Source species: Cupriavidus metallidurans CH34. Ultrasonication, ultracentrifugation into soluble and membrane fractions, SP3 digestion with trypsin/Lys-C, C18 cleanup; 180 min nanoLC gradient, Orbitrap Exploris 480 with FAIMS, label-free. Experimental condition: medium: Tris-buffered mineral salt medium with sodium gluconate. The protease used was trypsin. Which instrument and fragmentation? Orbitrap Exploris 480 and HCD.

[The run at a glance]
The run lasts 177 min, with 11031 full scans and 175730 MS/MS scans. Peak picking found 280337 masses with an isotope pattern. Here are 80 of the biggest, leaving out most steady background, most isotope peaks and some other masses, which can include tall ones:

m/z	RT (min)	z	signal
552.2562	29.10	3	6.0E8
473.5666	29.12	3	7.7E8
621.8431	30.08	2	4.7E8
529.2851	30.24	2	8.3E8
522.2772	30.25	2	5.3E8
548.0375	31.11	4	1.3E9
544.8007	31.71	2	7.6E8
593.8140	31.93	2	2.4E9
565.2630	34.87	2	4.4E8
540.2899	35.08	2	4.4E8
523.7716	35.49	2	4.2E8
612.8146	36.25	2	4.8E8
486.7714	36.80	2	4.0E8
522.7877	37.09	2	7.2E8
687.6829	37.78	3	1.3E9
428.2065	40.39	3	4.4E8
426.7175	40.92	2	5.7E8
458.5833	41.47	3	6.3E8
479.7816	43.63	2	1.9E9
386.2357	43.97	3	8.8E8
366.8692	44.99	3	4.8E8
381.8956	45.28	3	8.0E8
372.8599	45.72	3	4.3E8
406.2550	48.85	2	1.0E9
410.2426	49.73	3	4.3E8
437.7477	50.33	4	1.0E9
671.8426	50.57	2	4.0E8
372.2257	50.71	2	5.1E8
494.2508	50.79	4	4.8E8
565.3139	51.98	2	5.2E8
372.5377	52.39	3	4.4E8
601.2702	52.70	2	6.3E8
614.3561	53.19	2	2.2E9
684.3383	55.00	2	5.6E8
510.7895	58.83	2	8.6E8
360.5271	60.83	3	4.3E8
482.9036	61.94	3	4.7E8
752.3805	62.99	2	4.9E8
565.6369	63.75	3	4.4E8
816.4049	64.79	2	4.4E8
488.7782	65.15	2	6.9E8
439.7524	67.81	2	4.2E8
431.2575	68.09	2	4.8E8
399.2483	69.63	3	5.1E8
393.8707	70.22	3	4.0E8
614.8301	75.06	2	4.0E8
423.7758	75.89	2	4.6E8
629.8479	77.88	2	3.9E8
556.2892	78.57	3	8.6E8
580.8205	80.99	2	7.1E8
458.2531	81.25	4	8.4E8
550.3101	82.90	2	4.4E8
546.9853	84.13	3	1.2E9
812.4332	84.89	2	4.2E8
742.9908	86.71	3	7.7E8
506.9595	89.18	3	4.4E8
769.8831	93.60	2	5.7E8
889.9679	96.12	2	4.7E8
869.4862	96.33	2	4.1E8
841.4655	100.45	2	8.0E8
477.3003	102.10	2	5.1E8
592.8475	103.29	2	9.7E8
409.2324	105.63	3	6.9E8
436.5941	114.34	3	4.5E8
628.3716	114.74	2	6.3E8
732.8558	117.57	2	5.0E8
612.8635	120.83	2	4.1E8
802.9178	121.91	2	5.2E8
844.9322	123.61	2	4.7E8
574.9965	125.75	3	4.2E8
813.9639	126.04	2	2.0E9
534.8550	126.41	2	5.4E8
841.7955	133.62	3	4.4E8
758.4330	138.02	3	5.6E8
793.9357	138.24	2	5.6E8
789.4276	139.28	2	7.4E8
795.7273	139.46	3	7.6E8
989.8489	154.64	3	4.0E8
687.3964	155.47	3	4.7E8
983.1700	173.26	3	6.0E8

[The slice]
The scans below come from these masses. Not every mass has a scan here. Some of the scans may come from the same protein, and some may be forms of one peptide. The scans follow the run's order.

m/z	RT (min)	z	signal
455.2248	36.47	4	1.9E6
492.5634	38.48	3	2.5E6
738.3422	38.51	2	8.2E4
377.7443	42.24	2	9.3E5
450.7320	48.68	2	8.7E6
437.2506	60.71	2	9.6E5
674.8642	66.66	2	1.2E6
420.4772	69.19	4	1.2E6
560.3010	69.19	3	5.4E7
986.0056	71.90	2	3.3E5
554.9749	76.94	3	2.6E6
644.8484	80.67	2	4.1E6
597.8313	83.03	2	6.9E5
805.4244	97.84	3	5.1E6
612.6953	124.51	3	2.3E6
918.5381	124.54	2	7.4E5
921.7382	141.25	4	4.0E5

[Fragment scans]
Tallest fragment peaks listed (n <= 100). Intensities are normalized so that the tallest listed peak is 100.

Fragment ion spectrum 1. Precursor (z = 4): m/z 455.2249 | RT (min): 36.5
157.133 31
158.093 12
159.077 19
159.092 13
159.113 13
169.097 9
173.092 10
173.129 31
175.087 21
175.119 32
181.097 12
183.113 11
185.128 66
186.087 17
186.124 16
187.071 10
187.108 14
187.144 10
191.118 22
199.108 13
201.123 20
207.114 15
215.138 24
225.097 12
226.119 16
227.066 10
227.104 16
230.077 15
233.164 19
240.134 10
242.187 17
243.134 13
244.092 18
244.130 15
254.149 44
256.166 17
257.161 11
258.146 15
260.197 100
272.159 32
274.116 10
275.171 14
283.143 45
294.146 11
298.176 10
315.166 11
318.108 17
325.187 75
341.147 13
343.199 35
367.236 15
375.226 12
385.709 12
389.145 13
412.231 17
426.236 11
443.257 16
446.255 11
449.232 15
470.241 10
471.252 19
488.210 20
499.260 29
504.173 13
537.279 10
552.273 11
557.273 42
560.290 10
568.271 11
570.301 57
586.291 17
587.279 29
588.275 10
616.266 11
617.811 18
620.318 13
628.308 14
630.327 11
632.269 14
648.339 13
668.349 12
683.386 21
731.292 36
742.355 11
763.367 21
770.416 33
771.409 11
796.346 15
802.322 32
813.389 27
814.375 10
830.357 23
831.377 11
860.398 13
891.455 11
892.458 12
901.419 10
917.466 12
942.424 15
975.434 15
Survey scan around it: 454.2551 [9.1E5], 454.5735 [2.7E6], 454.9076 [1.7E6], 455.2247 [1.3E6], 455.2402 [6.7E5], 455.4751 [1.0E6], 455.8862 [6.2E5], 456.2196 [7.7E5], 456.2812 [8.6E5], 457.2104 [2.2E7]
Sequences that fit: {"VSREDQDAFSLASHQK": "99%"}
Source protein: acetyl-CoA C-acyltransferase (fadA, Q1LRF3)
Matched peaks: 275.171 = y(2) +QK | 412.231 = y(3) +H | 499.260 = y(4) +S | 570.301 = y(5) +A | 683.386 = y(6) +L | 770.416 = y(7) +S | 385.709 = y(7)²⁺ | 917.466 = y(8) +F | 552.273 = y(10)²⁺ +DA | 187.108 = b(2) +VS | 587.279 = b(5) +RED | 294.146 = b(5)²⁺ | 830.357 = b(7) +QD | 257.161 = y(2)-H2O | 258.146 = y(2)-NH3 | 169.097 = b(2)-H2O | 763.367 = b(14)-H2O²⁺ | 159.113 = a(2)

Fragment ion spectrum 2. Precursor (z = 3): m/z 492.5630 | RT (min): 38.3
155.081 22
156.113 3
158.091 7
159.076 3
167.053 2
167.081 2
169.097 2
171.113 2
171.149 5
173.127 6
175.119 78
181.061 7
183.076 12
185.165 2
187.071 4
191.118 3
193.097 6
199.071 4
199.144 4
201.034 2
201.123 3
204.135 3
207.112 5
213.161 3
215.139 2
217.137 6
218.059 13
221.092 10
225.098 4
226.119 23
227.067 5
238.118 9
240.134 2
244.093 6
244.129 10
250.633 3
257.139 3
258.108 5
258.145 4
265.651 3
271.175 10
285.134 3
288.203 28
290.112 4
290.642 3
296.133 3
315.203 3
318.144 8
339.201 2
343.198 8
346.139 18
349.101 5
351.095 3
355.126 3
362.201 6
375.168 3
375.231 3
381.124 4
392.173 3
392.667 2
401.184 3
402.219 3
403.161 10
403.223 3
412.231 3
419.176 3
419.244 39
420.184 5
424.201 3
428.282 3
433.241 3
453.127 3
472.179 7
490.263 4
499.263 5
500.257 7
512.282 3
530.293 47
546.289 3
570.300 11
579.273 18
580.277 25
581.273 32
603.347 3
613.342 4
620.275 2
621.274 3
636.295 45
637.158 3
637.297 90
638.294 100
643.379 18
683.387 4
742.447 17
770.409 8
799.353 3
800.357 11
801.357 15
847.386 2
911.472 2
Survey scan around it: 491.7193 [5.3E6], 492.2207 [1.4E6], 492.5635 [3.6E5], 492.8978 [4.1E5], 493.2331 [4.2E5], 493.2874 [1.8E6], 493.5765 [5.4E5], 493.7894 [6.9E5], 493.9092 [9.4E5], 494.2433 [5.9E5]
Compared with scan 1, this peptide measures about 342.20 Da lighter. Recurring here: scan 1's y(3), y(4), y(5), y(6) and y(7).
Sequences that fit: {"EDQDAFSLASHQK": "90%"}
Source protein: acetyl-CoA C-acyltransferase (fadA, Q1LRF3)
Matched peaks: 412.231 = y(3) +HQK | 499.263 = y(4) +S | 570.300 = y(5) +A | 683.387 = y(6) +L | 770.409 = y(7) +S | 258.145 = y(2)-NH3 | 227.067 = b(2)-H2O | 355.126 = b(3)-H2O

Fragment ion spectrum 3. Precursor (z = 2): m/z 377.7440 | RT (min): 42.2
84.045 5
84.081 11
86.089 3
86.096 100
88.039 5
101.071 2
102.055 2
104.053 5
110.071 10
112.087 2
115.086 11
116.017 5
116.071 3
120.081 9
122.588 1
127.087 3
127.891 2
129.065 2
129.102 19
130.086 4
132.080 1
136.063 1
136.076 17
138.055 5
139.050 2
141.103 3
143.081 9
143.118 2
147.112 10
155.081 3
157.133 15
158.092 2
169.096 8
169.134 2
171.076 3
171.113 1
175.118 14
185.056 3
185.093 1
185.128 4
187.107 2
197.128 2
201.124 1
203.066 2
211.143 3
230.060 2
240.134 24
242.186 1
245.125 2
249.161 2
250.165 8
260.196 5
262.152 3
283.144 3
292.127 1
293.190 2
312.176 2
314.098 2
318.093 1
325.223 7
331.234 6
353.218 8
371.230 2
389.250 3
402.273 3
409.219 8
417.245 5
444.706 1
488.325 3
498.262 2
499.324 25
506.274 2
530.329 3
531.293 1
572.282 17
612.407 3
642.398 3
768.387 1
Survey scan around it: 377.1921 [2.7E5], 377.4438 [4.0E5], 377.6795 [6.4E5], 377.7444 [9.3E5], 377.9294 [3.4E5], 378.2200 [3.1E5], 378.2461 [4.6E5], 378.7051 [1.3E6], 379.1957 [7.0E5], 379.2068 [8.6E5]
Sequences that fit: {"AAIPAALK": "90%"}
Source protein: acetyl-CoA C-acyltransferase (fadA, Q1LRF3)
Matched peaks: 147.112 = y(1) +K | 260.196 = y(2) +L | 331.234 = y(3) +A | 402.273 = y(4) +A | 499.324 = y(5) +P | 250.165 = y(5)²⁺ | 612.407 = y(6) +I | 143.081 = b(2) +AA | 353.218 = b(4) +IP | 129.102 = y(1)-H2O | 130.086 = y(1)-NH3 | 242.186 = y(2)-H2O | 115.086 = a(2) | 325.223 = a(4) | 240.134 = PAA internal | 84.081 = immonium K-NH3 | 86.096 = immonium L/I

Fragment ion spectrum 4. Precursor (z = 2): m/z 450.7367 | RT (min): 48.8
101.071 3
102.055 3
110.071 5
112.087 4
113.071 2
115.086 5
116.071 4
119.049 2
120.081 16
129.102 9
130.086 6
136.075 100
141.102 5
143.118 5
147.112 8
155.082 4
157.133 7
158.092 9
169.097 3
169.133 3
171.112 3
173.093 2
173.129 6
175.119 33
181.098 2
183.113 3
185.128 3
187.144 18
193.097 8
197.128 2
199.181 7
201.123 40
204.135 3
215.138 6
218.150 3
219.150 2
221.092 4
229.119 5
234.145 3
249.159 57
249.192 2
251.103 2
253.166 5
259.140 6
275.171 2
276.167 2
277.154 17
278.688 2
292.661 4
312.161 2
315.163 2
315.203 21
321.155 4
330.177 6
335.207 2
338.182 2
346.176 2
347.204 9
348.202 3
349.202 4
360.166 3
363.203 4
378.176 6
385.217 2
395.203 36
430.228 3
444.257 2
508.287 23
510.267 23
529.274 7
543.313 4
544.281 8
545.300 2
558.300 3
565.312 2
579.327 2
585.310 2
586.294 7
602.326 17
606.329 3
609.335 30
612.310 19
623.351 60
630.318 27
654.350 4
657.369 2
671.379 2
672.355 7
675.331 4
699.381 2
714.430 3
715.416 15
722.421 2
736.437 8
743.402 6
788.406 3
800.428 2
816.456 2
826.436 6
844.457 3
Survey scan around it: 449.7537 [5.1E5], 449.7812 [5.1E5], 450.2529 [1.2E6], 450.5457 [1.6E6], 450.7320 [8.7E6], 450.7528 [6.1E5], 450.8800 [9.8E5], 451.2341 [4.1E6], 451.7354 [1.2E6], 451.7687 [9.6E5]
Sequences that fit: {"DLELDPAK": "90%"}
Source protein: acetyl-CoA C-acyltransferase (fadA, Q1LRF3)
Matched peaks: 147.112 = y(1) +K | 218.150 = y(2) +A | 315.203 = y(3) +P | 430.228 = y(4) +D | 543.313 = y(5) +L | 672.355 = y(6) +E | 229.119 = b(2) +DL | 129.102 = y(1)-H2O | 130.086 = y(1)-NH3 | 654.350 = y(6)-H2O | 201.123 = a(2) | 102.055 = immonium E

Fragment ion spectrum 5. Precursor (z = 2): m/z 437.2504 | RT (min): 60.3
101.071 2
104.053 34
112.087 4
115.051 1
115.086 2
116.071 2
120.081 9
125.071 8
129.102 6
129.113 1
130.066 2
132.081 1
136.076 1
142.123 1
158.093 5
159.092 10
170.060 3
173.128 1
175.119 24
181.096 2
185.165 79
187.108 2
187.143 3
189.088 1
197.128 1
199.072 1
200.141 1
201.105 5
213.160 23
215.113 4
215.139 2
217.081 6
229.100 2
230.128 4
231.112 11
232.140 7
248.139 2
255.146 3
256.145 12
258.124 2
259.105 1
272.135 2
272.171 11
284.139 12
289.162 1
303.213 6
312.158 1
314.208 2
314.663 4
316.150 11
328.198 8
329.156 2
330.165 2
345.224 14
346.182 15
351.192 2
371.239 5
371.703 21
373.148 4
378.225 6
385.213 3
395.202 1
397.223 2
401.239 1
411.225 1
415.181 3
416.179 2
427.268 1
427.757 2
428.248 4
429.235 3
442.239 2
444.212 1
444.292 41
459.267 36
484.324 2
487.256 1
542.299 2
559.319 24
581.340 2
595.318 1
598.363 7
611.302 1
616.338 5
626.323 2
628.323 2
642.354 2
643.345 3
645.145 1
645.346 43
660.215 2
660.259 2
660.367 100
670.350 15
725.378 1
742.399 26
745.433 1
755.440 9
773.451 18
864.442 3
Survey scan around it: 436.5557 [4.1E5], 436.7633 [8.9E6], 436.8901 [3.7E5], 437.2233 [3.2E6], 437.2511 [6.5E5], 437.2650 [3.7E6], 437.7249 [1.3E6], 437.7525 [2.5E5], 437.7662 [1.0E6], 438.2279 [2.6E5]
Sequences that fit: {"QFNLVPR": "90%"}
Source protein: acetyl-CoA C-acyltransferase (fadA, Q1LRF3)
Matched peaks: 175.119 = y(1) +R | 272.171 = y(2) +P | 371.239 = y(3) +V | 484.324 = y(4) +L | 598.363 = y(5) +N | 745.433 = y(6) +F | 158.093 = y(1)-NH3 | 255.146 = y(2)-NH3 | 581.340 = y(5)-NH3 | 258.124 = b(2)-H2O | 259.105 = b(2)-NH3 | 373.148 = b(3)-NH3 | 101.071 = a(1) | 248.139 = a(2) | 428.248 = precursor-H2O²⁺ | 112.087 = immonium R-NH3 | 120.081 = immonium F | 129.113 = immonium R
Probably mixed in: VLTDVLGR (2+), giving 213.160 = b(2) | 232.140 = y(2) | 314.208 = b(3) | 345.224 = y(3) | 429.235 = b(4) | 444.292 = y(4) | 559.319 = y(5) | 660.367 = y(6) | 773.451 = y(7)

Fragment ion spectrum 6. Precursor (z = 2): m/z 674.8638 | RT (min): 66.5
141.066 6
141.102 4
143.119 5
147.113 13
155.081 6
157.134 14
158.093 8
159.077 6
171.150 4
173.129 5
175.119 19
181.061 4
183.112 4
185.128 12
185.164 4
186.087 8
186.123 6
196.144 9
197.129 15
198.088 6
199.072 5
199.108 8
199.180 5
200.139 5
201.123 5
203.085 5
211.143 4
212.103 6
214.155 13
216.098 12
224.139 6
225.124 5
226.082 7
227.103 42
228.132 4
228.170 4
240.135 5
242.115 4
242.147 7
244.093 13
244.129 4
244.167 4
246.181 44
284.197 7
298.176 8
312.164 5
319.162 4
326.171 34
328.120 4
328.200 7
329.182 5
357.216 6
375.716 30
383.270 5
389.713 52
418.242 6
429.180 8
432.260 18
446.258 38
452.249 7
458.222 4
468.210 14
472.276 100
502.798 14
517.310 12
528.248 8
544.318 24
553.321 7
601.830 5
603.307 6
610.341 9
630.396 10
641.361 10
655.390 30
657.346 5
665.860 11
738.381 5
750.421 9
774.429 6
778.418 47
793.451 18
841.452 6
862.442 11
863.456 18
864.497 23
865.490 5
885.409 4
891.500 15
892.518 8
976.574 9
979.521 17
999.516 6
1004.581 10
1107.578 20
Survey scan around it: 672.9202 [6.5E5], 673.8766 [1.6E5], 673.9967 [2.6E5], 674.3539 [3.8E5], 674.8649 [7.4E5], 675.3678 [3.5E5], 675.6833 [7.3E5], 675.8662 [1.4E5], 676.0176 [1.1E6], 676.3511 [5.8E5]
Sequences that fit: {"QLQDAYIVAATR": "99%"}
Source protein: acetyl-CoA C-acyltransferase (fadA, Q1LRF3)
Matched peaks: 175.119 = y(1) +R | 418.242 = y(4) +AAT | 517.310 = y(5) +V | 630.396 = y(6) +I | 793.451 = y(7) +Y | 864.497 = y(8) +A | 979.521 = y(9) +D | 1107.578 = y(10) +Q | 242.147 = b(2) +QL | 158.093 = y(1)-NH3 | 601.830 = y(11)-H2O²⁺ | 224.139 = b(2)-H2O | 225.124 = b(2)-NH3 | 468.210 = b(4)-NH3 | 214.155 = a(2) | 665.860 = precursor-H2O²⁺

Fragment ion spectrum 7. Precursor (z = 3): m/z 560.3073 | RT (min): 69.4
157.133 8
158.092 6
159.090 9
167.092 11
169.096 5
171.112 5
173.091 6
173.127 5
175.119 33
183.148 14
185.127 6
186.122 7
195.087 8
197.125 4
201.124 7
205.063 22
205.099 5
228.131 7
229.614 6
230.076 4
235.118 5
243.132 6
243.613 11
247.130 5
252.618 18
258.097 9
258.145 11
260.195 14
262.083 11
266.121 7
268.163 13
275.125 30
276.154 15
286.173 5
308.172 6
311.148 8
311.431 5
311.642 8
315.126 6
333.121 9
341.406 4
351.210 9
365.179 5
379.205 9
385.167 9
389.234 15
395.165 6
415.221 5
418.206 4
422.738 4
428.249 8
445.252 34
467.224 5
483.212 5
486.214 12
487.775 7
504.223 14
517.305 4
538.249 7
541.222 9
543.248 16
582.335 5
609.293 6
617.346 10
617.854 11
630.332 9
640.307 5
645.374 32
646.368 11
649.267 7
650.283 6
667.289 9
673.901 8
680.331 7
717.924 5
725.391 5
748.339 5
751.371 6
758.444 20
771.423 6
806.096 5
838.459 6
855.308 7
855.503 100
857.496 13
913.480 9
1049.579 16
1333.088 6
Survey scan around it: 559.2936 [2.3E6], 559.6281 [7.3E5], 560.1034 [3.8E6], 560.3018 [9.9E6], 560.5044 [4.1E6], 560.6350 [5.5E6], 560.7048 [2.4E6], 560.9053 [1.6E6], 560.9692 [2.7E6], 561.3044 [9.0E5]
Sequences that fit: {"M[Oxidation]GGAIALGHPLGATGAIR": "99%"}
Source protein: acetyl-CoA C-acyltransferase (fadA, Q1LRF3)
Matched peaks: 175.119 = y(1) +R | 517.305 = y(5) | 645.374 = y(7) +GA | 758.444 = y(8) +L | 855.503 = y(9) +P | 428.249 = y(9)²⁺ | 1049.579 = y(11) +GH | 617.346 = y(13)²⁺ +AL | 673.901 = y(14)²⁺ +I | 205.063 = b(2) +M[Oxidation]G | 262.083 = b(3) +G | 333.121 = b(4) +A | 630.332 = b(7) +IAL | 158.092 = y(1)-NH3 | 487.775 = y(10)-H2O²⁺ | 268.163 = PLG internal | 308.172 = LGH internal | 379.205 = ALGH internal

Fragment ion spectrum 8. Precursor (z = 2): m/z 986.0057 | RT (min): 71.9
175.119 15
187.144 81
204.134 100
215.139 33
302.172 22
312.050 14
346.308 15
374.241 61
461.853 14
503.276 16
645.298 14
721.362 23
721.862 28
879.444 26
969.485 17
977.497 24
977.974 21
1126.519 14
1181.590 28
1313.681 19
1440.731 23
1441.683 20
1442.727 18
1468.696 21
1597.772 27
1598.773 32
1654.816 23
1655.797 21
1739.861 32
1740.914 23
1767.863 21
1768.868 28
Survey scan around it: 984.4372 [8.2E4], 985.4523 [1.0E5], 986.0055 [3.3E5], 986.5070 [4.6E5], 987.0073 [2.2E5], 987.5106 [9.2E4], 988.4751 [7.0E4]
Sequences that fit: {"TISLDEGPRPDTSVEGLGK": "99%"}
Source protein: acetyl-CoA C-acyltransferase (fadA, Q1LRF3)
Matched peaks: 204.134 = y(2) +GK | 374.241 = y(4) +GL | 503.276 = y(5) +E | 721.362 = y(14)²⁺ | 215.139 = b(2) +TI | 302.172 = b(3) +S | 969.485 = b(9) | 1181.590 = b(11) +PD | 1597.772 = b(15) | 1654.816 = b(16) +G | 1767.863 = b(17) +L | 1739.861 = y(17)-NH3 | 187.144 = a(2) | 977.497 = precursor-NH3²⁺ | 721.862 = y(14)²⁺ iso1 | 1598.773 = b(15) iso1 | 1768.868 = b(17) iso1

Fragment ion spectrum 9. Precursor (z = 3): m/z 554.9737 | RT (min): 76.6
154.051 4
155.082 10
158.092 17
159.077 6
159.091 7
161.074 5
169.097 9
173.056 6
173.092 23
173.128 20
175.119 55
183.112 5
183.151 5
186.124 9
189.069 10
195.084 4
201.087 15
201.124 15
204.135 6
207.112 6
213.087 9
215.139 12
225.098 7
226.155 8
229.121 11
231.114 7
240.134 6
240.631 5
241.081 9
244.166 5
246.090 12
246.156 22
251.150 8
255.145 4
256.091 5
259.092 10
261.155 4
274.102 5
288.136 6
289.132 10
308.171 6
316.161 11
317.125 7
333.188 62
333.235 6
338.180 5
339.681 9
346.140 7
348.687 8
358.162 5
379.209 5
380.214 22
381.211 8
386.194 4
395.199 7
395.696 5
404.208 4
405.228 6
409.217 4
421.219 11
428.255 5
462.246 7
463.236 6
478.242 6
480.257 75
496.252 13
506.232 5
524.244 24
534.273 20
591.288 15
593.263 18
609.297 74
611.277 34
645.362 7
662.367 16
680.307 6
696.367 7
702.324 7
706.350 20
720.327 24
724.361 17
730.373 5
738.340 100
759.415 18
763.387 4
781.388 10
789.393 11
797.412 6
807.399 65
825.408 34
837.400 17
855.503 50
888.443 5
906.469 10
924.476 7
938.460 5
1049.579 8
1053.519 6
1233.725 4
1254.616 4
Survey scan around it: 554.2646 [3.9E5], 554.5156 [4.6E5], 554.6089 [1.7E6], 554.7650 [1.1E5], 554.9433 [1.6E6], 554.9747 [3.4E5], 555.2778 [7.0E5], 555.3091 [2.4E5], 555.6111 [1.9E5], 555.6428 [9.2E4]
Against scan 7, the neutral mass is about 16.00 Da lighter. Shared peaks include scan 7's y(1), y(7), y(9), y(9)²⁺ and y(11). Shifted by that mass: that scan's b(2) to 189.069, b(3) to 246.090, b(4) to 317.125.
Sequences that fit: {"MGGAIALGHPLGATGAIR": "90%"}
Source protein: acetyl-CoA C-acyltransferase (fadA, Q1LRF3)
Matched peaks: 175.119 = y(1) +R | 645.362 = y(7) | 855.503 = y(9) +PL | 428.255 = y(9)²⁺ | 1049.579 = y(11) +GH | 189.069 = b(2) +MG | 246.090 = b(3) +G | 317.125 = b(4) +A | 158.092 = y(1)-NH3 | 161.074 = a(2) | 289.132 = a(4)
Probably mixed in: DGTLHSLTVEEFSAR (3+), giving 173.056 = b(2) | 246.156 = y(2) | 274.102 = b(3) | 333.188 = y(3) | 480.257 = y(4) | 524.244 = b(5) | 609.297 = y(5) | 611.277 = b(6) | 724.361 = b(7) | 738.340 = y(6) | 825.408 = b(8) | 924.476 = b(9) | 938.460 = y(8) | 1053.519 = b(10)

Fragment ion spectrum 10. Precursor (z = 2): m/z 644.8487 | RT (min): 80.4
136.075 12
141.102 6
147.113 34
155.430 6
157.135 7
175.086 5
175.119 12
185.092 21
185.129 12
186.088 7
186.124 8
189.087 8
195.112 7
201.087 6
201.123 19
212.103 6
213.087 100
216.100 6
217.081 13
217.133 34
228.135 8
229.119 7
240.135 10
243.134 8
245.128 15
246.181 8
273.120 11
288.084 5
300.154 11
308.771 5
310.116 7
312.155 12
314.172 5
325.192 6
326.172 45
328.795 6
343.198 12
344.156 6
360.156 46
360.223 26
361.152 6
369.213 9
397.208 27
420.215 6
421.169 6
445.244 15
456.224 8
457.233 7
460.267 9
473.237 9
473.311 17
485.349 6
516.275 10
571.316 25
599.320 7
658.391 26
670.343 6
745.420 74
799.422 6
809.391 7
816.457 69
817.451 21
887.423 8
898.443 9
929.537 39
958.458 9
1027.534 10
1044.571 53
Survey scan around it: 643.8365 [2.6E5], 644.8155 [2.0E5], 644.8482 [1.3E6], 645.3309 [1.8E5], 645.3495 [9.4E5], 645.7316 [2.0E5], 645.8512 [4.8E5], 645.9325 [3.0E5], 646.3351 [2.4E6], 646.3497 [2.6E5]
Sequences that fit: {"FPDLASGQINVK": "99%"}
Source protein: acetyl-CoA C-acyltransferase (fadA, Q1LRF3)
Matched peaks: 147.113 = y(1) +K | 246.181 = y(2) +V | 360.223 = y(3) +N | 473.311 = y(4) +I | 658.391 = y(6) +GQ | 745.420 = y(7) +S | 816.457 = y(8) +A | 929.537 = y(9) +L | 1044.571 = y(10) +D | 571.316 = y(11)²⁺ +P | 245.128 = b(2) +FP | 360.156 = b(3) +D | 473.237 = b(4) +L | 343.198 = y(3)-NH3 | 799.422 = y(8)-NH3 | 1027.534 = y(10)-NH3 | 217.133 = a(2) | 445.244 = a(4) | 157.135 = LA-CO internal | 185.092 = PD-CO internal | 185.129 = LA internal | 186.088 = GQ internal | 201.123 = DL-CO internal | 213.087 = PD internal | 216.100 = ASG internal | 228.135 = IN internal | 229.119 = DL internal | 273.120 = SGQ internal | 300.154 = DLA internal | 326.172 = PDL internal | 344.156 = ASGQ internal | 397.208 = PDLA internal

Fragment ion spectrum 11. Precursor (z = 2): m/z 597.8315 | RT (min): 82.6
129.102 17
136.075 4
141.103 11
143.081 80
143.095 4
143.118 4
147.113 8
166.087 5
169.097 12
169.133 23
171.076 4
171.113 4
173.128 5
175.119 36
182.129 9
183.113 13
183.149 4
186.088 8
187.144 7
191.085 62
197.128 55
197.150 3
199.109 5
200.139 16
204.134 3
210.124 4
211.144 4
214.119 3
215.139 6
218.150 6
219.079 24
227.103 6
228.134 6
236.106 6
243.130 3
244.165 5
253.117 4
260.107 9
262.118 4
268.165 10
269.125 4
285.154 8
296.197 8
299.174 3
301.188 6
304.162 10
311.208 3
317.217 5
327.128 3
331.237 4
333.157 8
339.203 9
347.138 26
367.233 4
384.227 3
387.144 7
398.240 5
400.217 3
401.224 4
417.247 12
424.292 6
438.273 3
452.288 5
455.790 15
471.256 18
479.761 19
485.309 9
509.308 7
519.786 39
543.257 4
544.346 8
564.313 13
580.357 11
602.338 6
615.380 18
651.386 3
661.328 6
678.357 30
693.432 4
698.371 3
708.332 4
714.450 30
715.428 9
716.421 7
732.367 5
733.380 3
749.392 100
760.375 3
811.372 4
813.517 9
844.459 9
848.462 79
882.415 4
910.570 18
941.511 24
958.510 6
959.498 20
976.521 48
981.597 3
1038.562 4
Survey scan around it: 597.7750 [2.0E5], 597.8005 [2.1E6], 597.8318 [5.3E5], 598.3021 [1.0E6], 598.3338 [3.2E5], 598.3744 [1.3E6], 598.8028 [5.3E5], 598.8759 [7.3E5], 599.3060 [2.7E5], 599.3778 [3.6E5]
Sequences that fit: {"GVPPEIMGIGPK": "90%"}
Source protein: acetyl-CoA C-acyltransferase (fadA, Q1LRF3)
Matched peaks: 147.113 = y(1) +K | 244.165 = y(2) +P | 301.188 = y(3) +G | 602.338 = y(6) +MGI | 715.428 = y(7) +I | 844.459 = y(8) +E | 941.511 = y(9) +P | 471.256 = y(9)²⁺ | 1038.562 = y(10) +P | 519.786 = y(10)²⁺ | 129.102 = a(2)
Probably mixed in: SMQVANFLER (2+), giving 175.119 = y(1) | 219.079 = b(2) | 304.162 = y(2) | 347.138 = b(3) | 417.247 = y(3) | 564.313 = y(4) | 678.357 = y(5) | 749.392 = y(6) | 848.462 = y(7) | 976.521 = y(8)

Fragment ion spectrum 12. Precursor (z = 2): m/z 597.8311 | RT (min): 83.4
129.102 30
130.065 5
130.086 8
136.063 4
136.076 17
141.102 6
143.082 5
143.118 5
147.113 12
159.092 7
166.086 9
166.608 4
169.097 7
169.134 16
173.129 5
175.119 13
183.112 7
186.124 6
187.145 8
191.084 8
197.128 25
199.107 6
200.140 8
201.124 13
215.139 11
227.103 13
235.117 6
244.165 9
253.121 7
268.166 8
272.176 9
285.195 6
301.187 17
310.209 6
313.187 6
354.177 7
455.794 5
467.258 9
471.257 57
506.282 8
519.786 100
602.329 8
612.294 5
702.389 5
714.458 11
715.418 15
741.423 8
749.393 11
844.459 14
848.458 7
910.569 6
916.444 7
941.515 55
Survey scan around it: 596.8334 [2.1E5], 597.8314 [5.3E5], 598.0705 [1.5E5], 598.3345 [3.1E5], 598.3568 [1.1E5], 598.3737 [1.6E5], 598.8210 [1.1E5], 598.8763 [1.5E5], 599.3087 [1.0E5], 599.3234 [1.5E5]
The same precursor as scan 11. Recurring here: scan 11's y(2), y(3), y(6), y(7), y(8), y(9), y(9)²⁺ and y(10)²⁺.
Sequences that fit: {"GVPPEIMGIGPK": "99%"}
Source protein: acetyl-CoA C-acyltransferase (fadA, Q1LRF3)
Matched peaks: 147.113 = y(1) +K | 244.165 = y(2) +P | 301.187 = y(3) +G | 602.329 = y(6) +MGI | 715.418 = y(7) +I | 844.459 = y(8) +E | 941.515 = y(9) +P | 471.257 = y(9)²⁺ | 519.786 = y(10)²⁺ +P | 130.086 = y(1)-NH3 | 129.102 = a(2) | 169.134 = VP-CO internal | 197.128 = VP internal | 199.107 = PE-CO internal | 227.103 = PE internal | 268.166 = IGP internal

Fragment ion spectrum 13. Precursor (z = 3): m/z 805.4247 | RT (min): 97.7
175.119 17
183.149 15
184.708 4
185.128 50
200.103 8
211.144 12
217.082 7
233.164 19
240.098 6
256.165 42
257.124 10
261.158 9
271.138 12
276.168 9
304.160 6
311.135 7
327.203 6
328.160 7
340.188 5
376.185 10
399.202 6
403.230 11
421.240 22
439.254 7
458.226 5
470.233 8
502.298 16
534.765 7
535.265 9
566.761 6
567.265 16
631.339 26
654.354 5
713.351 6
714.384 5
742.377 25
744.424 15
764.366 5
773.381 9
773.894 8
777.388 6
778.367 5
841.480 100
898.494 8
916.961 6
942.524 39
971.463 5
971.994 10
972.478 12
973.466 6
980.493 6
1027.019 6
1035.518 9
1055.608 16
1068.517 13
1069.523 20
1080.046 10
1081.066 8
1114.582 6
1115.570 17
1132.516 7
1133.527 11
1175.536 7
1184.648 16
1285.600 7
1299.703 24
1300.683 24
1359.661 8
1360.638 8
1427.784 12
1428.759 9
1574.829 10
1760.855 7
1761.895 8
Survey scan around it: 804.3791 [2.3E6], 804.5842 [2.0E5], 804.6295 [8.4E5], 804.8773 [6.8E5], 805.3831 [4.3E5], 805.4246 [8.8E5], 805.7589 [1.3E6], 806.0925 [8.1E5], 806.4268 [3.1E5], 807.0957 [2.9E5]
Sequences that fit: {"AIAAQQAGEFKDEITPIEVVER": "99%"}
Source protein: acetyl-CoA C-acyltransferase (fadA, Q1LRF3)
Matched peaks: 175.119 = y(1) +R | 304.160 = y(2) +E | 403.230 = y(3) +V | 502.298 = y(4) +V | 631.339 = y(5) +E | 744.424 = y(6) +I | 841.480 = y(7) +P | 421.240 = y(7)²⁺ | 942.524 = y(8) +T | 1055.608 = y(9) +I | 1184.648 = y(10) +E | 1299.703 = y(11) +D | 1427.784 = y(12) +K | 714.384 = y(12)²⁺ | 1574.829 = y(13) +F | 980.493 = y(17)²⁺ | 1080.046 = y(19)²⁺ +AQ | 185.128 = b(2) +AI | 256.165 = b(3) +A | 327.203 = b(4) +A | 654.354 = b(7) +QQA | 1115.570 = b(11) | 1359.661 = b(13) +DE | 971.994 = y(17)-NH3²⁺ | 1035.518 = y(18)-H2O²⁺ | 183.149 = PI-CO internal | 200.103 = AQ internal | 211.144 = PI internal | 257.124 = QQ internal | 271.138 = AAQ internal | 276.168 = FK internal | 328.160 = AQQ internal | 340.188 = PIE internal | 439.254 = PIEV internal

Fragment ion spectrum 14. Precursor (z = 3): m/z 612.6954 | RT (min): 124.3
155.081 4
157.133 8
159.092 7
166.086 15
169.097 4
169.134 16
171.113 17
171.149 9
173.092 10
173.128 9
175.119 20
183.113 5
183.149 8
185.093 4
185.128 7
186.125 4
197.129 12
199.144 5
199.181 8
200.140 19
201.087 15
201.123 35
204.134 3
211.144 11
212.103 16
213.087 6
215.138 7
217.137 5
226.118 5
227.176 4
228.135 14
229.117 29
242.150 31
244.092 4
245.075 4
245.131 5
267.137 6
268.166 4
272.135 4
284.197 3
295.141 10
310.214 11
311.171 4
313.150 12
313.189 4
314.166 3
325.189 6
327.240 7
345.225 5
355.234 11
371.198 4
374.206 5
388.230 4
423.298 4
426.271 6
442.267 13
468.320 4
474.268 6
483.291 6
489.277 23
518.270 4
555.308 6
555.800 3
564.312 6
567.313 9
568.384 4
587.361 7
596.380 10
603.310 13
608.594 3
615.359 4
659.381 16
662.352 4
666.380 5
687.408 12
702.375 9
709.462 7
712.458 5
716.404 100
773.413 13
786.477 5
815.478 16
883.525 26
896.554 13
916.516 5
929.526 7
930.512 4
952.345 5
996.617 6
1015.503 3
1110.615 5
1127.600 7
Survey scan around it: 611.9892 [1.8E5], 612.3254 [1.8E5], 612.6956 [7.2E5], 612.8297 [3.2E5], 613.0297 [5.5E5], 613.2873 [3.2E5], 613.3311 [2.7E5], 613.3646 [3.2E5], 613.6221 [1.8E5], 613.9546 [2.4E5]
Sequences that fit: {"IGALLAGLPNTVGGITVNR": "99%"}
Source protein: acetyl-CoA C-acyltransferase (fadA, Q1LRF3)
Matched peaks: 175.119 = y(1) +R | 388.230 = y(3) +VN | 489.277 = y(4) +T | 659.381 = y(6) +GI | 716.404 = y(7) +G | 815.478 = y(8) +V | 916.516 = y(9) +T | 564.312 = y(11)²⁺ +PN | 171.113 = b(2) +IG | 242.150 = b(3) +A | 355.234 = b(4) +L | 468.320 = b(5) +L | 596.380 = b(7) +AG | 709.462 = b(8) +L | 272.135 = y(2)-NH3 | 555.308 = y(11)-H2O²⁺ | 555.800 = y(11)-NH3²⁺ | 327.240 = a(4) | 568.384 = a(7) | 228.135 = GGI internal | 268.166 = GLP internal | 295.141 = PNT-H2O internal | 313.150 = PNT internal | 325.189 = LPN internal

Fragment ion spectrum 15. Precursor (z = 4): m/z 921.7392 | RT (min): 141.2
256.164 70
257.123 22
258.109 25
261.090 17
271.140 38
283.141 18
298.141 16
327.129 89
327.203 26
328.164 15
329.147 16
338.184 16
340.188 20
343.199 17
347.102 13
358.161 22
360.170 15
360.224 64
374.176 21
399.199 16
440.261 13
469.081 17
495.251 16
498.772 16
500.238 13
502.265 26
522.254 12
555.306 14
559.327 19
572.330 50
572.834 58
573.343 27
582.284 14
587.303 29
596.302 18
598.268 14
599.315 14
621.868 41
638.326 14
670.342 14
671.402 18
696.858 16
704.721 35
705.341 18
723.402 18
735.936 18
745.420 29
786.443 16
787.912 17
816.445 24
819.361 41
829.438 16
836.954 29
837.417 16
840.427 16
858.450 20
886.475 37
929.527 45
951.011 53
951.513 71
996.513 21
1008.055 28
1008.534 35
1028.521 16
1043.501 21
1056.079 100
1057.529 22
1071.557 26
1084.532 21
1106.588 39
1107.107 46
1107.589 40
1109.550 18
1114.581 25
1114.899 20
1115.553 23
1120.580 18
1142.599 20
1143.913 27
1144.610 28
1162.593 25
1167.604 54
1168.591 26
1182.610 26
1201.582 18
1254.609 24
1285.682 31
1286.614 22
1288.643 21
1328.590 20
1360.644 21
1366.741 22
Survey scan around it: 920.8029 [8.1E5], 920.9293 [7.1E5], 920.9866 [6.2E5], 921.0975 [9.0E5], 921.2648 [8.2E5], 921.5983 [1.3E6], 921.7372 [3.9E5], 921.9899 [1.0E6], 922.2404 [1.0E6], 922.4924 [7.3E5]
Relative to scan 13, this peptide measures about 1269.68 Da heavier. Shared peaks include that scan's b(3) and b(4). Shifted by that mass, divided by the ion's charge: scan 13's y(7)²⁺ to 1056.079 (y(19)²⁺ here).
Sequences that fit: {"AIAAQQAGEFKDEITPIEVVERFPDLASGQINVK": "90%"}
Source protein: acetyl-CoA C-acyltransferase (fadA, Q1LRF3)
Matched peaks: 360.224 = y(3) +NVK | 745.420 = y(7) | 816.445 = y(8) +A | 929.527 = y(9) +L | 836.954 = y(15)²⁺ | 886.475 = y(16)²⁺ +V | 951.011 = y(17)²⁺ +E | 1056.079 = y(19)²⁺ +PI | 1106.588 = y(20)²⁺ +T | 256.164 = b(3) +AIA | 327.203 = b(4) +A | 840.427 = b(9) | 1120.580 = b(21)²⁺ | 1028.521 = b(29)³⁺ | 343.199 = y(3)-NH3 | 257.123 = QAG internal | 258.109 = AGE internal | 271.140 = AAQ internal | 328.164 = AQQ internal | 340.188 = PIE internal | 358.161 = DEI internal | 399.199 = AAQQ internal | 951.513 = y(17)²⁺ iso1

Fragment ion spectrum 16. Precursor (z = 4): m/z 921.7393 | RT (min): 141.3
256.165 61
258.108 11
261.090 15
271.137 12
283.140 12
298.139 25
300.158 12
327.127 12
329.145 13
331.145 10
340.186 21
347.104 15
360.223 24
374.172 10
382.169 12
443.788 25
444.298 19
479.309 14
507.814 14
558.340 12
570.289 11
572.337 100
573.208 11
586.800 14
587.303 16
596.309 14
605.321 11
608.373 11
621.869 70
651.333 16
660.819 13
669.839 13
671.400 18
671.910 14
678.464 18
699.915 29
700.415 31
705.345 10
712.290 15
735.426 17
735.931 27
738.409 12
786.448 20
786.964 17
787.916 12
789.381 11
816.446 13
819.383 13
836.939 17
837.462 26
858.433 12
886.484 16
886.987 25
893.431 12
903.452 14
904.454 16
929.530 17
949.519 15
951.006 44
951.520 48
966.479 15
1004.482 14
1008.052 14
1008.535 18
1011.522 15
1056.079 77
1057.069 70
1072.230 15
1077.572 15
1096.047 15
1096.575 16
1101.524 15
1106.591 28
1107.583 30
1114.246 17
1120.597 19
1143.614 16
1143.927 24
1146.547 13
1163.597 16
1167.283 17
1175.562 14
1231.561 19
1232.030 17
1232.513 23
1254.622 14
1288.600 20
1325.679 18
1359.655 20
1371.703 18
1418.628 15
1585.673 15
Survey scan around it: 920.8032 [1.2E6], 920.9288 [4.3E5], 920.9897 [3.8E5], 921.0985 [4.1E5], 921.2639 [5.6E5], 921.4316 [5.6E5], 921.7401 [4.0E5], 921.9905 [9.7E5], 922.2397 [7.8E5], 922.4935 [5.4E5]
The same precursor as scan 15 and at about the same time. The peaks in common include scan 15's y(3), y(8), y(9), y(15)²⁺, y(16)²⁺, y(17)²⁺, y(19)²⁺ and y(20)²⁺.
Sequences that fit: {"AIAAQQAGEFKDEITPIEVVERFPDLASGQINVK": "90%"}
Source protein: acetyl-CoA C-acyltransferase (fadA, Q1LRF3)
Matched peaks: 360.223 = y(3) +NVK | 816.446 = y(8) | 929.530 = y(9) +L | 836.939 = y(15)²⁺ | 886.484 = y(16)²⁺ +V | 951.006 = y(17)²⁺ +E | 1056.079 = y(19)²⁺ +PI | 1106.591 = y(20)²⁺ +T | 1143.614 = y(31)³⁺ | 1167.283 = y(32)³⁺ +A | 256.165 = b(3) +AIA | 1359.655 = b(13) | 1120.597 = b(21)²⁺ | 886.987 = y(16)²⁺ iso1

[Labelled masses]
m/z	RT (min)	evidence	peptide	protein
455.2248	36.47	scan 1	VSREDQDAFSLASHQK	fadA
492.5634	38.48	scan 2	EDQDAFSLASHQK	fadA
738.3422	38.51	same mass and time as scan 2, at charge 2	EDQDAFSLASHQK	fadA
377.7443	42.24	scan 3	AAIPAALK	fadA
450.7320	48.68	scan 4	DLELDPAK	fadA
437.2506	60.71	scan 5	QFNLVPR	fadA
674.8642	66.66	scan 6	QLQDAYIVAATR	fadA
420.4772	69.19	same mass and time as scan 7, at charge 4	M[Oxidation]GGAIALGHPLGATGAIR	fadA
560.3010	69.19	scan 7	M[Oxidation]GGAIALGHPLGATGAIR	fadA
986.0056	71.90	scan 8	TISLDEGPRPDTSVEGLGK	fadA
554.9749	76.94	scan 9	MGGAIALGHPLGATGAIR	fadA
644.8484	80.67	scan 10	FPDLASGQINVK	fadA
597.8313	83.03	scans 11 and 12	GVPPEIMGIGPK	fadA
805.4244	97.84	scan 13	AIAAQQAGEFKDEITPIEVVER	fadA
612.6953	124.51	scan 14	IGALLAGLPNTVGGITVNR	fadA
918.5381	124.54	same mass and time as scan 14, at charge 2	IGALLAGLPNTVGGITVNR	fadA
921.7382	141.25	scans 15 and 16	AIAAQQAGEFKDEITPIEVVERFPDLASGQINVK	fadA

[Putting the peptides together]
- Scans 1, 2, 3, 4, 5, 6, 7, 8, 9, 10, 11, 12, 13, 14, 15 and 16: 13 peptides of acetyl-CoA C-acyltransferase (fadA, Q1LRF3). These scans cover residues 3-14, 74-92, 166-215, 218-236, 272-278, 288-307, 335-342 and 346-363 of its 398 residues.